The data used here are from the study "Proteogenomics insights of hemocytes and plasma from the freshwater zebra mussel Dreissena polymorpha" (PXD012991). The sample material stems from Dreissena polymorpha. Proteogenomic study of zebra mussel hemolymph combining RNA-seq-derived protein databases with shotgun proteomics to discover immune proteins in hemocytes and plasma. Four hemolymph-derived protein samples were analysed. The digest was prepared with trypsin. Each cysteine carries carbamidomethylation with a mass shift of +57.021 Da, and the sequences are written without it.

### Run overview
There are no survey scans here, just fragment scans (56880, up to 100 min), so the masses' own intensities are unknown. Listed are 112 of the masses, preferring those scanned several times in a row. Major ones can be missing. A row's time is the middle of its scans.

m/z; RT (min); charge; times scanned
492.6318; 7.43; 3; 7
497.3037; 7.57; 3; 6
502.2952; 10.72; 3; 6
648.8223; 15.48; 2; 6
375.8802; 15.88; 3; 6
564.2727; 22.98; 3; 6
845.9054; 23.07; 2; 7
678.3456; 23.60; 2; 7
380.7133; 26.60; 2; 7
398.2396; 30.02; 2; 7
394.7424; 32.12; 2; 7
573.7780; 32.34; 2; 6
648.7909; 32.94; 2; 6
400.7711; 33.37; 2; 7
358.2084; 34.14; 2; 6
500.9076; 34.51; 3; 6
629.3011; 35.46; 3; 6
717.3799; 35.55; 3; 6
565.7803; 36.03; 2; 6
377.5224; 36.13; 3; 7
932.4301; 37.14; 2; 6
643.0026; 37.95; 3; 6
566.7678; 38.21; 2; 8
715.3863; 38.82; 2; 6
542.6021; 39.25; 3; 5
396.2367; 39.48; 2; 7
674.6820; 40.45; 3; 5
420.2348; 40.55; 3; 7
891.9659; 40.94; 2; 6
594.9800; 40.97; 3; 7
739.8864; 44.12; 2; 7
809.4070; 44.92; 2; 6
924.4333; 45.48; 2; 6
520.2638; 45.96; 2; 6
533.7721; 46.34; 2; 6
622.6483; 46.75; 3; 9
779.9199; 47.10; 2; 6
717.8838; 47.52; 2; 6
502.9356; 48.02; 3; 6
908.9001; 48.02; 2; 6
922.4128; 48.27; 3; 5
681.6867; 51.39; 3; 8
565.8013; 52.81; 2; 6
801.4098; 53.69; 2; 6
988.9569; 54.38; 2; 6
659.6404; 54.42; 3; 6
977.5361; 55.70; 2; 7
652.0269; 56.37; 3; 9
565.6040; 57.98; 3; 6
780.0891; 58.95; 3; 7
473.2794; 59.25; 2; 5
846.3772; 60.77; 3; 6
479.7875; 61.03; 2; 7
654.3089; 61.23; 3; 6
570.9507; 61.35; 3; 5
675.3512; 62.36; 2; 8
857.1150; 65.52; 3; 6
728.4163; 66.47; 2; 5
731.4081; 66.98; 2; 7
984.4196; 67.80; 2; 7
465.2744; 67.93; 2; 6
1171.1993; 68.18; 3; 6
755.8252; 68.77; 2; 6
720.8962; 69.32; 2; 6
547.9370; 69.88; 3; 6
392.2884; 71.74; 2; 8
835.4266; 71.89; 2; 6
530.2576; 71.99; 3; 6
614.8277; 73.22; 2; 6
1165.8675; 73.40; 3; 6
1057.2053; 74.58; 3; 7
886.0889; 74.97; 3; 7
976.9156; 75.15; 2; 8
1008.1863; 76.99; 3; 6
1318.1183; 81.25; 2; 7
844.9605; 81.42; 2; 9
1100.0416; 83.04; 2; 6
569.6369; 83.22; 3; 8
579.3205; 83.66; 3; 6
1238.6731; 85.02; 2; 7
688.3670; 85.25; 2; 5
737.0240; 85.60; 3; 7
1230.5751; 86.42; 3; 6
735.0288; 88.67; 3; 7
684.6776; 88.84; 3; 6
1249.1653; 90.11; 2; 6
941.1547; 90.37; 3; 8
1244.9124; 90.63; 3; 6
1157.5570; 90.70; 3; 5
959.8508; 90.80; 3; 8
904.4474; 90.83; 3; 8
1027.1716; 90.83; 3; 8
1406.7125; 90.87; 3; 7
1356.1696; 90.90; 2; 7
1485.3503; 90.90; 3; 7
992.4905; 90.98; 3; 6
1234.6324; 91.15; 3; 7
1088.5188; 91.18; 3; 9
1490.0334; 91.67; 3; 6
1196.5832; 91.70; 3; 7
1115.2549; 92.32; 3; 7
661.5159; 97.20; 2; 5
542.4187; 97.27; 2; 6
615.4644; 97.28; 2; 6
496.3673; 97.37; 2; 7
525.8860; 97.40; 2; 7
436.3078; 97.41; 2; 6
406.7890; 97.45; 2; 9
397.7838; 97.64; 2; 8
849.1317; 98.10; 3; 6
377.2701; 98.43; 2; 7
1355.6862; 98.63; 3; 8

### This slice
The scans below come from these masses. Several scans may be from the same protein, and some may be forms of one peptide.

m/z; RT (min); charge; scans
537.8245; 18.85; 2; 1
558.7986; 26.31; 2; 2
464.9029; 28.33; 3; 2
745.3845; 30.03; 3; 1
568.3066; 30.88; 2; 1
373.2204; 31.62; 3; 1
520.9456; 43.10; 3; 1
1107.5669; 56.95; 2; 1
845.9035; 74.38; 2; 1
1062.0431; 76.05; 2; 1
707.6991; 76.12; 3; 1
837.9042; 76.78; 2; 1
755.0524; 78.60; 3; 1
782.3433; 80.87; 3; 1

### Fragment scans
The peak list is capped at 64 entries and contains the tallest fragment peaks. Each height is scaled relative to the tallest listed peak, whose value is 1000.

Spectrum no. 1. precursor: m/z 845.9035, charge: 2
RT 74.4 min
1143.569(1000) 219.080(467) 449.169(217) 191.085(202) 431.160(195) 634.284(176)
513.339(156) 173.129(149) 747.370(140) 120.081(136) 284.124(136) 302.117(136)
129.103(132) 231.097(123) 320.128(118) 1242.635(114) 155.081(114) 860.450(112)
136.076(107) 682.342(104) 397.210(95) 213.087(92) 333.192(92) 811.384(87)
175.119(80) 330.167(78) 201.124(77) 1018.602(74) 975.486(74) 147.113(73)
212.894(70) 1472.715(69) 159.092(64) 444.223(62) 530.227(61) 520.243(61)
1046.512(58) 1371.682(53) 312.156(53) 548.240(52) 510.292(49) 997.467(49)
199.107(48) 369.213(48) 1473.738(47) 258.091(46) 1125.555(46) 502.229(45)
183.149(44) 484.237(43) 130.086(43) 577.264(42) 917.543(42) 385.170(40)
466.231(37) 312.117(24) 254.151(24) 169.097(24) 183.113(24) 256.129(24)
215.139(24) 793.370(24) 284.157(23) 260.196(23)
Assignments:
y10: 1143.569
b2: 219.080
b4: 449.169
a2: 191.085
b4-H2O: 431.160
y5: 634.284
y6: 747.370
int PAD: 284.124
b3-H2O: 302.117
y1-H2O: 129.103
int TE: 231.097
b3: 320.128
y11: 1242.635
b2-CH4SO: 155.081
y7: 860.450
int EVPA: 397.210
int TE-H2O: 213.087
y2: 333.192
int TEV: 330.167
y8: 975.486
y1: 147.113
y13: 1472.715
imm W: 159.092
y3-H2O: 444.223
b5-H2O: 530.227
a5: 520.243
y9: 1046.512
y12: 1371.682
int TEV-H2O: 312.156
b5: 548.240
int PADIL: 510.292
y10-H2O: 1125.555
b5-CH4SO: 484.237
y1-NH3: 130.086
y4: 577.264
b4-CH4SO: 385.170
int PA: 169.097
b3-CH4SO: 256.129
First choice: M[Oxidation]ATEVPADILGDEWK (confident, 99%)
Protein: 40S ribosomal protein S6 (DPMN_110450, A0A9D4KD07)

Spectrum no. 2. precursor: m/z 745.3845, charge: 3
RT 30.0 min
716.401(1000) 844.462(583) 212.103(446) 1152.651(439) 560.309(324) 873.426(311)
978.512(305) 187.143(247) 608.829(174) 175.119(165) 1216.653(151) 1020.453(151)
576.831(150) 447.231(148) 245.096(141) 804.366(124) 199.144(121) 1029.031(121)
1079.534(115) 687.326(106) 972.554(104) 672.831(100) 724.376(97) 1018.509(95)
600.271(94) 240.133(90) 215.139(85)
Assignments:
y7: 716.401
y8: 844.462
y11-CH4SO: 1152.651
y5: 560.309
a2: 187.143
y11++: 608.829
y1: 175.119
y11: 1216.653
y11-CH4SO++: 576.831
y4: 447.231
int PM[Oxidation]: 245.096
b13-NH3++: 687.326
y9: 972.554
b10: 1018.509
b2: 215.139
First choice: ITGGNDKQGFPM[Oxidation]KQGVLTNGR (probable, 90%)
Protein: 40S ribosomal protein S6 (DPMN_110450, A0A9D4KD07)

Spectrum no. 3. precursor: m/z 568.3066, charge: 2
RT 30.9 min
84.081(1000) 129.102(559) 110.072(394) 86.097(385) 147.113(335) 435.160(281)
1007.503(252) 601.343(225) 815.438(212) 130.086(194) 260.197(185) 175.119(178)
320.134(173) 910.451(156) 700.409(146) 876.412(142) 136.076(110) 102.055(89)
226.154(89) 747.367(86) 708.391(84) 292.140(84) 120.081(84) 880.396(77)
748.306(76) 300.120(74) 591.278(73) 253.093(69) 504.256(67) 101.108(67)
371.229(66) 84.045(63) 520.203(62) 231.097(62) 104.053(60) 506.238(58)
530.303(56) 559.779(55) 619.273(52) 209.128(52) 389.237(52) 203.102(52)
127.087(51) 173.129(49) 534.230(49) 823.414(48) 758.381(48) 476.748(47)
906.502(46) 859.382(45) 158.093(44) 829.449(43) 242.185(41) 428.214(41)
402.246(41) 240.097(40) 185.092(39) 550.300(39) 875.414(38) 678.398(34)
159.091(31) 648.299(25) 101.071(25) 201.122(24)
Assignments:
imm K-NH3: 84.081
y1-H2O: 129.102
imm L/I: 86.097
y1: 147.113
y9: 1007.503
y1-NH3: 130.086
y2: 260.197
y8: 910.451
b8: 876.412
imm Y: 136.076
imm E: 102.055
b2: 226.154
b7: 747.367
y6: 708.391
int PSD: 300.120
b5: 591.278
y9++: 504.256
a1: 101.108
y3-H2O: 371.229
imm E-H2O: 84.045
int PSDYG: 520.203
int PSDYGV: 619.273
b2-NH3: 209.128
y3: 389.237
y7: 823.414
b8-NH3: 859.382
y2-H2O: 242.185
b4: 428.214
b6: 648.299
First choice: KPSDYGVEIK (probable, 90%)
Protein: Electron transfer flavoprotein subunit beta (DPMN_075817, A0A9D3YIV6)

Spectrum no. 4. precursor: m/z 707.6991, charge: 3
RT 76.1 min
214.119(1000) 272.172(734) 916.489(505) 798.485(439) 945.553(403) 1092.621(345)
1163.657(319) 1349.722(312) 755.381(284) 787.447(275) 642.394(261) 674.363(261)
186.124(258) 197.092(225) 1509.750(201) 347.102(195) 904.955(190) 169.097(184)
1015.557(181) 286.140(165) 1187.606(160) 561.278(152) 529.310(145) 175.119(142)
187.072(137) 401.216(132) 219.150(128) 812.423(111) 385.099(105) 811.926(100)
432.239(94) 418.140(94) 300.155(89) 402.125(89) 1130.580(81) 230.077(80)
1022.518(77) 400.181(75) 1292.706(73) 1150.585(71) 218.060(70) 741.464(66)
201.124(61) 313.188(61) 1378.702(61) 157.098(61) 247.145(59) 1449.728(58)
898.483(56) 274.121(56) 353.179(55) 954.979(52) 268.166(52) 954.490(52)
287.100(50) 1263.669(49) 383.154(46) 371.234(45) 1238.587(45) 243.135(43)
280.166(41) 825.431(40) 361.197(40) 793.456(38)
Assignments:
b2: 214.119
y2: 272.172
y7: 798.485
y8: 945.553
y9: 1092.621
y10: 1163.657
y12: 1349.722
y13++: 755.381
y5: 642.394
a2: 186.124
b2-NH3: 197.092
y13: 1509.750
int CGE: 347.102
y16++: 904.955
int VGE: 286.140
y4: 529.310
y1: 175.119
int GE: 187.072
y3: 401.216
y14++ isotope: 812.423
y14++: 811.926
int CGEA: 418.140
int GEI: 300.155
int NVGE: 400.181
y11: 1292.706
int CG: 218.060
y6: 741.464
b3: 313.188
int VG: 157.098
int IC: 274.121
b4-NH3: 353.179
y17++: 954.490
y6++: 371.234
int EI: 243.135
First choice: VNVGEICGEAFFGVLKEPR (confident, 99%)
Protein: MARVEL domain-containing protein (DPMN_004830, A0A9D4MP70)

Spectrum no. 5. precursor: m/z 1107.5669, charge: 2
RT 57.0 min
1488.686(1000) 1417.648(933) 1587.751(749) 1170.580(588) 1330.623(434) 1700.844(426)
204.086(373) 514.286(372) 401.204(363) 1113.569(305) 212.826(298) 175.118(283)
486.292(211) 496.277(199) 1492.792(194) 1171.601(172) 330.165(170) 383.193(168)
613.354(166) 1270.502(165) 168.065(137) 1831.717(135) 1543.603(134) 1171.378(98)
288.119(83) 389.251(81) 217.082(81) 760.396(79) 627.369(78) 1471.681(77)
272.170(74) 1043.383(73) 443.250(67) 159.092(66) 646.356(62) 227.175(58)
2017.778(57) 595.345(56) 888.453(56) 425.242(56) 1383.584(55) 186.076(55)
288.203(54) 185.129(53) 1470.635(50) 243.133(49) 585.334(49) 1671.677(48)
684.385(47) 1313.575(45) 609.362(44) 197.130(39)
Assignments:
y13: 1488.686
y12: 1417.648
y14: 1587.751
y10: 1170.580
y11: 1330.623
y15: 1700.844
b5: 514.286
b4: 401.204
y9: 1113.569
y1: 175.118
a5: 486.292
b5-H2O: 496.277
int SEI: 330.165
b4-H2O: 383.193
int ASE: 288.119
y3: 389.251
int SE: 217.082
y6: 760.396
b6: 627.369
y13-NH3: 1471.681
int SEII: 443.250
y5: 646.356
int II: 227.175
y7: 888.453
y2: 288.203
b2: 185.129
int EI: 243.133
y11-NH3: 1313.575
b6-H2O: 609.362
First choice: LASEIIVASCGPQQNQETLR (confident, 99%)
Protein: Electron transfer flavoprotein subunit beta (DPMN_075817, A0A9D3YIV6)

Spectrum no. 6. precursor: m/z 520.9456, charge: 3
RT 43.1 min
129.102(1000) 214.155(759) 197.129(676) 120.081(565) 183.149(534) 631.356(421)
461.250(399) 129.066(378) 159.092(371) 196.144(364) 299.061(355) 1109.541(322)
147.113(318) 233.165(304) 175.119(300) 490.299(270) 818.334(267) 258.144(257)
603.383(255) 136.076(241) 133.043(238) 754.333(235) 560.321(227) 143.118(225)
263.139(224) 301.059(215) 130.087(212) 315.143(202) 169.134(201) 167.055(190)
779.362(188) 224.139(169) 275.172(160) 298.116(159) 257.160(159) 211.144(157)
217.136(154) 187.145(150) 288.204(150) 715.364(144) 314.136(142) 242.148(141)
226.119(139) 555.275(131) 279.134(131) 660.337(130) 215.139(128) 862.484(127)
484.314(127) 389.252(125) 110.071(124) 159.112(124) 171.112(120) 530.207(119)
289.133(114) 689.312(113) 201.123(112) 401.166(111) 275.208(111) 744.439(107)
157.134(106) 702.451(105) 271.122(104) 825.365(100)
Assignments:
y1-H2O: 129.102
a2: 214.155
y9: 1109.541
y1: 147.113
y4: 490.299
y5: 603.383
imm C(cam): 133.043
y1-NH3: 130.087
b2-H2O: 224.139
b2: 242.148
y9++: 555.275
y11++: 660.337
y7: 862.484
y3: 389.252
y2: 275.208
y6: 702.451
First choice: QIPLSCCVLTNKK (confident, 99%)
Protein: Tetraspanin (DPMN_008974, A0A9D4S070)
Another precursor seems to contribute: CKPTDSELAVWQK (3+), giving y2 275.172, b2 289.133, y3 461.250, y4 560.321, y5 631.356, y6 744.439, b7 818.334

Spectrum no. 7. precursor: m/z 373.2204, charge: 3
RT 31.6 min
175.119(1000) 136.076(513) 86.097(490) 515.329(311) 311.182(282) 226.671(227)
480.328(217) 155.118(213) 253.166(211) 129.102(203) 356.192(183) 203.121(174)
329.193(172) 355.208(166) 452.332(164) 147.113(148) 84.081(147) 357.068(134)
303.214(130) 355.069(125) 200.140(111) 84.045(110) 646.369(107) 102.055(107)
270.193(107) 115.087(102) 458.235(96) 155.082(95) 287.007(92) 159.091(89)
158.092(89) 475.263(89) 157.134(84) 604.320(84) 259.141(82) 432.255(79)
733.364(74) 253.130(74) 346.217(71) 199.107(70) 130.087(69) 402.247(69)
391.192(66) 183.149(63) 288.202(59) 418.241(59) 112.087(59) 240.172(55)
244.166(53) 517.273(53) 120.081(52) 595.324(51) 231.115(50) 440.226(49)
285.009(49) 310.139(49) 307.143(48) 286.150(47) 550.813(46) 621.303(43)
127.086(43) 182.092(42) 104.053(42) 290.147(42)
Assignments:
y1: 175.119
imm Y: 136.076
imm L/I: 86.097
b4: 480.328
b2-NH3: 253.166
y2-NH3: 329.193
a4: 452.332
imm E-H2O: 84.045
imm E: 102.055
b2: 270.193
y3-NH3: 458.235
y1-NH3: 158.092
y3: 475.263
y2: 346.217
imm R-NH3: 112.087
y4-NH3: 621.303
b2-NH3++: 127.086
First choice: LRPLYEK[Carbamyl]R (probable, 90%)
Protein: 40S ribosomal protein S6 (DPMN_110450, A0A9D4KD07)

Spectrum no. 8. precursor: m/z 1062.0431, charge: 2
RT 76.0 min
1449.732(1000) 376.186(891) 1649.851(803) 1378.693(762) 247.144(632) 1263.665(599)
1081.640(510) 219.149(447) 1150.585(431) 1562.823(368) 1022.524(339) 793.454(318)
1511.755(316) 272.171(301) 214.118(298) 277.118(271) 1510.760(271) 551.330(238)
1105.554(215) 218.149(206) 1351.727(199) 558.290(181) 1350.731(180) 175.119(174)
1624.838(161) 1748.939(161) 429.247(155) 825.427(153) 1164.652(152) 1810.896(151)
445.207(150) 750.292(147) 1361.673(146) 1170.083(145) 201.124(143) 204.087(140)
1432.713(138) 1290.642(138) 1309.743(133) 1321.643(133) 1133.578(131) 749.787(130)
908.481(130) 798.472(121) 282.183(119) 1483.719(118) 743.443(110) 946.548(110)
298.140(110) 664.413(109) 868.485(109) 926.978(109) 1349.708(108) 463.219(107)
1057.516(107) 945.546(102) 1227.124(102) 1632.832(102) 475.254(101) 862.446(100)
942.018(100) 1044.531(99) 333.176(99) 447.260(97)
Assignments:
y2: 272.171
b2: 214.118
y1: 175.119
y7: 798.472
y8 isotope: 946.548
y12: 1349.708
y8: 945.546
First choice: VNVGEICGEAFFGVLKEPR at M+2 (possible, 55%)
Protein: MARVEL domain-containing protein (DPMN_004830, A0A9D4MP70), if the peptide is right

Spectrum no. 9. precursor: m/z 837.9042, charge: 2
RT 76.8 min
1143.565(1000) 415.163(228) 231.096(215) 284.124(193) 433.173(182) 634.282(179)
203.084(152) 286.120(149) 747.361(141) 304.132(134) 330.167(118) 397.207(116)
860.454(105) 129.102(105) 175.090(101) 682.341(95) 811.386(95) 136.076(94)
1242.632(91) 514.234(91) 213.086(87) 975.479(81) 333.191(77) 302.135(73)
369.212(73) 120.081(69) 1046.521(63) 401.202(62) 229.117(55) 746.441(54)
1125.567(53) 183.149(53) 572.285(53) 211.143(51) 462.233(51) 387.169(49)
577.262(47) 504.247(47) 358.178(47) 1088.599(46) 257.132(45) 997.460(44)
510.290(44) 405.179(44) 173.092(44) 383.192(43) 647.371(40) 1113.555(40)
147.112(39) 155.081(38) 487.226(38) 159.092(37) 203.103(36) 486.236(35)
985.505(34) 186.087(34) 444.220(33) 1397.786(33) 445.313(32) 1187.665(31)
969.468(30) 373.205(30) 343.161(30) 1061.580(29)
Compared with scan 1, the neutral mass is about 16.00 Da lighter. Shared peaks include that scan's y4, y5, y6, y7, y8, y9, y10 and y11. Moved by the same mass: that scan's b2 to 203.084, b3 to 304.132, b4 to 433.173.
Assignments:
y10: 1143.565
b4-H2O: 415.163
int TE: 231.096
int PAD: 284.124
b4: 433.173
y5: 634.282
b2: 203.084
b3-H2O: 286.120
y6: 747.361
b3: 304.132
int TEV: 330.167
int EVPA: 397.207
y7: 860.454
y1-H2O: 129.102
a2: 175.090
y11: 1242.632
b5-H2O: 514.234
int TE-H2O: 213.086
y8: 975.479
y2: 333.191
int ATE: 302.135
y9: 1046.521
int ATEV: 401.202
int EV: 229.117
y10-H2O: 1125.567
y10++: 572.285
y3: 462.233
y4: 577.262
int PADIL: 510.290
a4: 405.179
int AT: 173.092
int VPAD: 383.192
y1: 147.112
int AT-H2O: 155.081
imm W: 159.092
int TE-CO: 203.103
y3-H2O: 444.220
First choice: MATEVPADILGDEWK (confident, 99%)
Protein: 40S ribosomal protein S6 (DPMN_110450, A0A9D4KD07)

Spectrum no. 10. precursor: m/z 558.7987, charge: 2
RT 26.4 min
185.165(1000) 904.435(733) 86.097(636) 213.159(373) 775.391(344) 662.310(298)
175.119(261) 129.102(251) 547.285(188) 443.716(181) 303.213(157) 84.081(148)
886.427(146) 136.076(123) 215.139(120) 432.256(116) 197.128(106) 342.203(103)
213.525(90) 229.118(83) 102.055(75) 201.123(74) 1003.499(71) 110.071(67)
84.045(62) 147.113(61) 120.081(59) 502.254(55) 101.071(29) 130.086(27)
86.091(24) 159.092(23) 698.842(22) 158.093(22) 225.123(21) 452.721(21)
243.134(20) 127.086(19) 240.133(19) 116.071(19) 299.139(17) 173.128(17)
Assignments:
a2: 185.165
y7: 904.435
imm L/I: 86.097
b2: 213.159
y6: 775.391
y5: 662.310
y1: 175.119
y4: 547.285
y7-H2O++: 443.716
y2: 303.213
imm K-NH3: 84.081
y7-H2O: 886.427
int EI-CO: 215.139
y3: 432.256
b3: 342.203
int VE: 229.118
imm E: 102.055
int VE-CO: 201.123
y8: 1003.499
imm E-H2O: 84.045
y8++: 502.254
y1-NH3: 158.093
int EI-H2O: 225.123
y7++: 452.721
int EI: 243.134
First choice: LVEIDDEKR (confident, 99%)
Protein: 40S ribosomal protein S6 (DPMN_110450, A0A9D4KD07)

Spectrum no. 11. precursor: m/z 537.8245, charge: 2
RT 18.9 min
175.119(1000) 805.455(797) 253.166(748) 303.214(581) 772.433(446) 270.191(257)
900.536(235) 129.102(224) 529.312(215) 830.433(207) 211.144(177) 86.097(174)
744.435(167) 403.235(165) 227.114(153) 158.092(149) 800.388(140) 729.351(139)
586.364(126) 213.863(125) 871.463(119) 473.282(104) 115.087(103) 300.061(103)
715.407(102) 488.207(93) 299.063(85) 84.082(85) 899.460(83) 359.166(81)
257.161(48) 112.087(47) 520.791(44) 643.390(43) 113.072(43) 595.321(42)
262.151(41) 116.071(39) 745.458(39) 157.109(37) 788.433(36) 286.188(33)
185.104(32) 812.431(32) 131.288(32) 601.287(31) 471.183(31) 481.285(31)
Against scan 7, the neutral mass is about 43.00 Da lighter. Recurring here: scan 7's b2 and y1. Moved by the same mass: that scan's y2 to 303.214.
Assignments:
y1: 175.119
y6: 805.455
b2-NH3: 253.166
y2: 303.214
b6: 772.433
b2: 270.191
b7: 900.536
precursor-NH3++: 529.312
int PL: 211.144
imm L/I: 86.097
y6++: 403.235
y1-NH3: 158.092
imm K-NH3: 84.082
imm R-NH3: 112.087
b5: 643.390
y4: 595.321
y1-H2O: 157.109
y6-NH3: 788.433
y2-NH3: 286.188
y7++: 481.285
First choice: LRPLYEKR (confident, 99%)
Protein: 40S ribosomal protein S6 (DPMN_110450, A0A9D4KD07)

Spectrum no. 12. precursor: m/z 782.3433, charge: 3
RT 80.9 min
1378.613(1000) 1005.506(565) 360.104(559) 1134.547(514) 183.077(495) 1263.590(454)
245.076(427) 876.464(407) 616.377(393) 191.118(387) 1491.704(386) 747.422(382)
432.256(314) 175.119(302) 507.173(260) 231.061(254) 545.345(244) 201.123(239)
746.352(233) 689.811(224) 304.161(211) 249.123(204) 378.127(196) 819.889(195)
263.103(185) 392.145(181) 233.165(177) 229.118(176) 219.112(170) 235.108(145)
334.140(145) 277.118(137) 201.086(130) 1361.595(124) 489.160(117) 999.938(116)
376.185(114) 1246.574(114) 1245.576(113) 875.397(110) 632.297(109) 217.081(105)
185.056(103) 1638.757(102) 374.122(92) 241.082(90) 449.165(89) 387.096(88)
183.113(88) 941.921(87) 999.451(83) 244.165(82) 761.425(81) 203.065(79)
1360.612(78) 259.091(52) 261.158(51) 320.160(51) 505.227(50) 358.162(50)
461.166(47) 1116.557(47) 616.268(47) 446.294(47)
Assignments: none made
First choice: no confident match

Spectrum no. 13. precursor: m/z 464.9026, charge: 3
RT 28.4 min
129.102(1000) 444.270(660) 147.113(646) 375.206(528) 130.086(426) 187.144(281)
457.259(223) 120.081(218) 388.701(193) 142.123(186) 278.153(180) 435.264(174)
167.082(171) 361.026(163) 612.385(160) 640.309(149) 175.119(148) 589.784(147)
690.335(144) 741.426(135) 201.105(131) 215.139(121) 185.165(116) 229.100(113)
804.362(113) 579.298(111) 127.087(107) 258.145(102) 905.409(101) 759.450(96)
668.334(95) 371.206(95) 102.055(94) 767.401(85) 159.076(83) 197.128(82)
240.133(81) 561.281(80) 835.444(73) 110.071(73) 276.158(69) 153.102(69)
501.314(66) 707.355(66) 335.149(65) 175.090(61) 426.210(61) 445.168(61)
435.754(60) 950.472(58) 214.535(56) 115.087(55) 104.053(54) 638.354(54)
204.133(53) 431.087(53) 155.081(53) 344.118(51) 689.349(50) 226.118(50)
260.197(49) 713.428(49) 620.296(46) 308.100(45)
Assignments:
y1-H2O: 129.102
y1: 147.113
y3: 375.206
y1-NH3: 130.086
a2: 187.144
imm F: 120.081
y2: 278.153
y12++: 640.309
y11++: 589.784
y6-NH3: 690.335
b2: 215.139
y5: 579.298
b7-H2O: 668.334
b2-H2O: 197.128
y7: 835.444
y6: 707.355
y8: 950.472
imm M: 104.053
int GGND: 344.118
First choice: ITGGNDKQGFPMK (confident, 99%)
Protein: 40S ribosomal protein S6 (DPMN_110450, A0A9D4KD07)

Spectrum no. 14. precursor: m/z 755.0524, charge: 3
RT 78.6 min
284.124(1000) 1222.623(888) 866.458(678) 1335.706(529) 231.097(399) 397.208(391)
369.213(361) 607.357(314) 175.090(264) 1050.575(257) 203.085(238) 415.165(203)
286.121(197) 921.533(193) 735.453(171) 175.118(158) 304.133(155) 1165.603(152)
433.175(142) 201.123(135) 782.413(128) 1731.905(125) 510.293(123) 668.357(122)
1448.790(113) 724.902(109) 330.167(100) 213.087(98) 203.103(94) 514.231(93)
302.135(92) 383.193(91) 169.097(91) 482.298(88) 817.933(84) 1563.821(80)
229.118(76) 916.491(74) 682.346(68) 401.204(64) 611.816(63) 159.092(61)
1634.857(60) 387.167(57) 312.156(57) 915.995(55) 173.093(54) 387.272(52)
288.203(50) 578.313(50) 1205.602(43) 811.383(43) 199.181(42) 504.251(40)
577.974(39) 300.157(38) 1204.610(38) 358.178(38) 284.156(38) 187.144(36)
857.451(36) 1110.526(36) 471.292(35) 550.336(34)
Relative to scan 9, this peptide measures about 588.34 Da heavier. The peaks in common include scan 9's b2, b3 and b4. Moved by the same mass: that scan's y1 to 735.453 (y6 here), y2 to 921.533 (y7 here), y3 to 1050.575 (y8 here), y4 to 1165.603 (y9 here), y5 to 1222.623 (y10 here).
Assignments:
int PAD: 284.124
y10: 1222.623
y15++: 866.458
y11: 1335.706
int TE: 231.097
int EVPA: 397.208
y5: 607.357
a2: 175.090
y8: 1050.575
b2: 203.085
b4-H2O: 415.165
b3-H2O: 286.121
y7: 921.533
y6: 735.453
y1: 175.118
b3: 304.133
y9: 1165.603
b4: 433.175
int EV-CO: 201.123
y13++: 782.413
y15: 1731.905
int PADIL: 510.293
y11++: 668.357
y12: 1448.790
y12++: 724.902
int TEV: 330.167
int TE-H2O: 213.087
int TE-CO: 203.103
b5-H2O: 514.231
int ATE: 302.135
int VPAD: 383.193
int PA: 169.097
y14++: 817.933
y13: 1563.821
int EV: 229.118
y16++ isotope: 916.491
int ATEV: 401.204
y10++: 611.816
imm W: 159.092
y14: 1634.857
int TEV-H2O: 312.156
y16++: 915.995
int AT: 173.093
y3: 387.272
y2: 288.203
y10-NH3: 1205.602
int ADI: 300.157
y10-H2O: 1204.610
y15-H2O++: 857.451
y4: 550.336
First choice: MATEVPADILGDEWKGYVLR (confident, 99%)
Protein: 40S ribosomal protein S6 (DPMN_110450, A0A9D4KD07)

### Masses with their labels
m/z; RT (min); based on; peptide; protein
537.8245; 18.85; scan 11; LRPLYEKR; 40S ribosomal protein S6 (A0A9D4KD07)
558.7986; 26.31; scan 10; LVEIDDEKR; 40S ribosomal protein S6 (A0A9D4KD07)
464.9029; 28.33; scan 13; ITGGNDKQGFPMK; 40S ribosomal protein S6 (A0A9D4KD07)
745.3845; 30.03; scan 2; ITGGNDKQGFPM[Oxidation]KQGVLTNGR; 40S ribosomal protein S6 (A0A9D4KD07)
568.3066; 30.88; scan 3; KPSDYGVEIK; Electron transfer flavoprotein subunit beta (A0A9D3YIV6)
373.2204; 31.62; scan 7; LRPLYEK[Carbamyl]R; 40S ribosomal protein S6 (A0A9D4KD07)
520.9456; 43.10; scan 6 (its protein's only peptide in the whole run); QIPLSCCVLTNKK; Tetraspanin (A0A9D4S070) (rests on one peptide)
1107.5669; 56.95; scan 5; LASEIIVASCGPQQNQETLR; Electron transfer flavoprotein subunit beta (A0A9D3YIV6)
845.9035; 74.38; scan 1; M[Oxidation]ATEVPADILGDEWK; 40S ribosomal protein S6 (A0A9D4KD07)
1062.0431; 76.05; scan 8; VNVGEICGEAFFGVLKEPR at M+2 (uncertain); MARVEL domain-containing protein (A0A9D4MP70), if the peptide is right
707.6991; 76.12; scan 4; VNVGEICGEAFFGVLKEPR; MARVEL domain-containing protein (A0A9D4MP70)
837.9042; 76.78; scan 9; MATEVPADILGDEWK; 40S ribosomal protein S6 (A0A9D4KD07)
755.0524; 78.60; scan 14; MATEVPADILGDEWKGYVLR; 40S ribosomal protein S6 (A0A9D4KD07)
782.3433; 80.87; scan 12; not assigned; -

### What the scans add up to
- Scans 1, 2, 7, 9, 10, 11, 13 and 14: 6 peptides of 40S ribosomal protein S6 (DPMN_110450, A0A9D4KD07). These scans cover residues 15-72 of its 247 residues.
- Scans 3 and 5: 2 peptides of Electron transfer flavoprotein subunit beta (DPMN_075817, A0A9D3YIV6). These scans cover residues 57-76 and 210-219 of its 257 residues.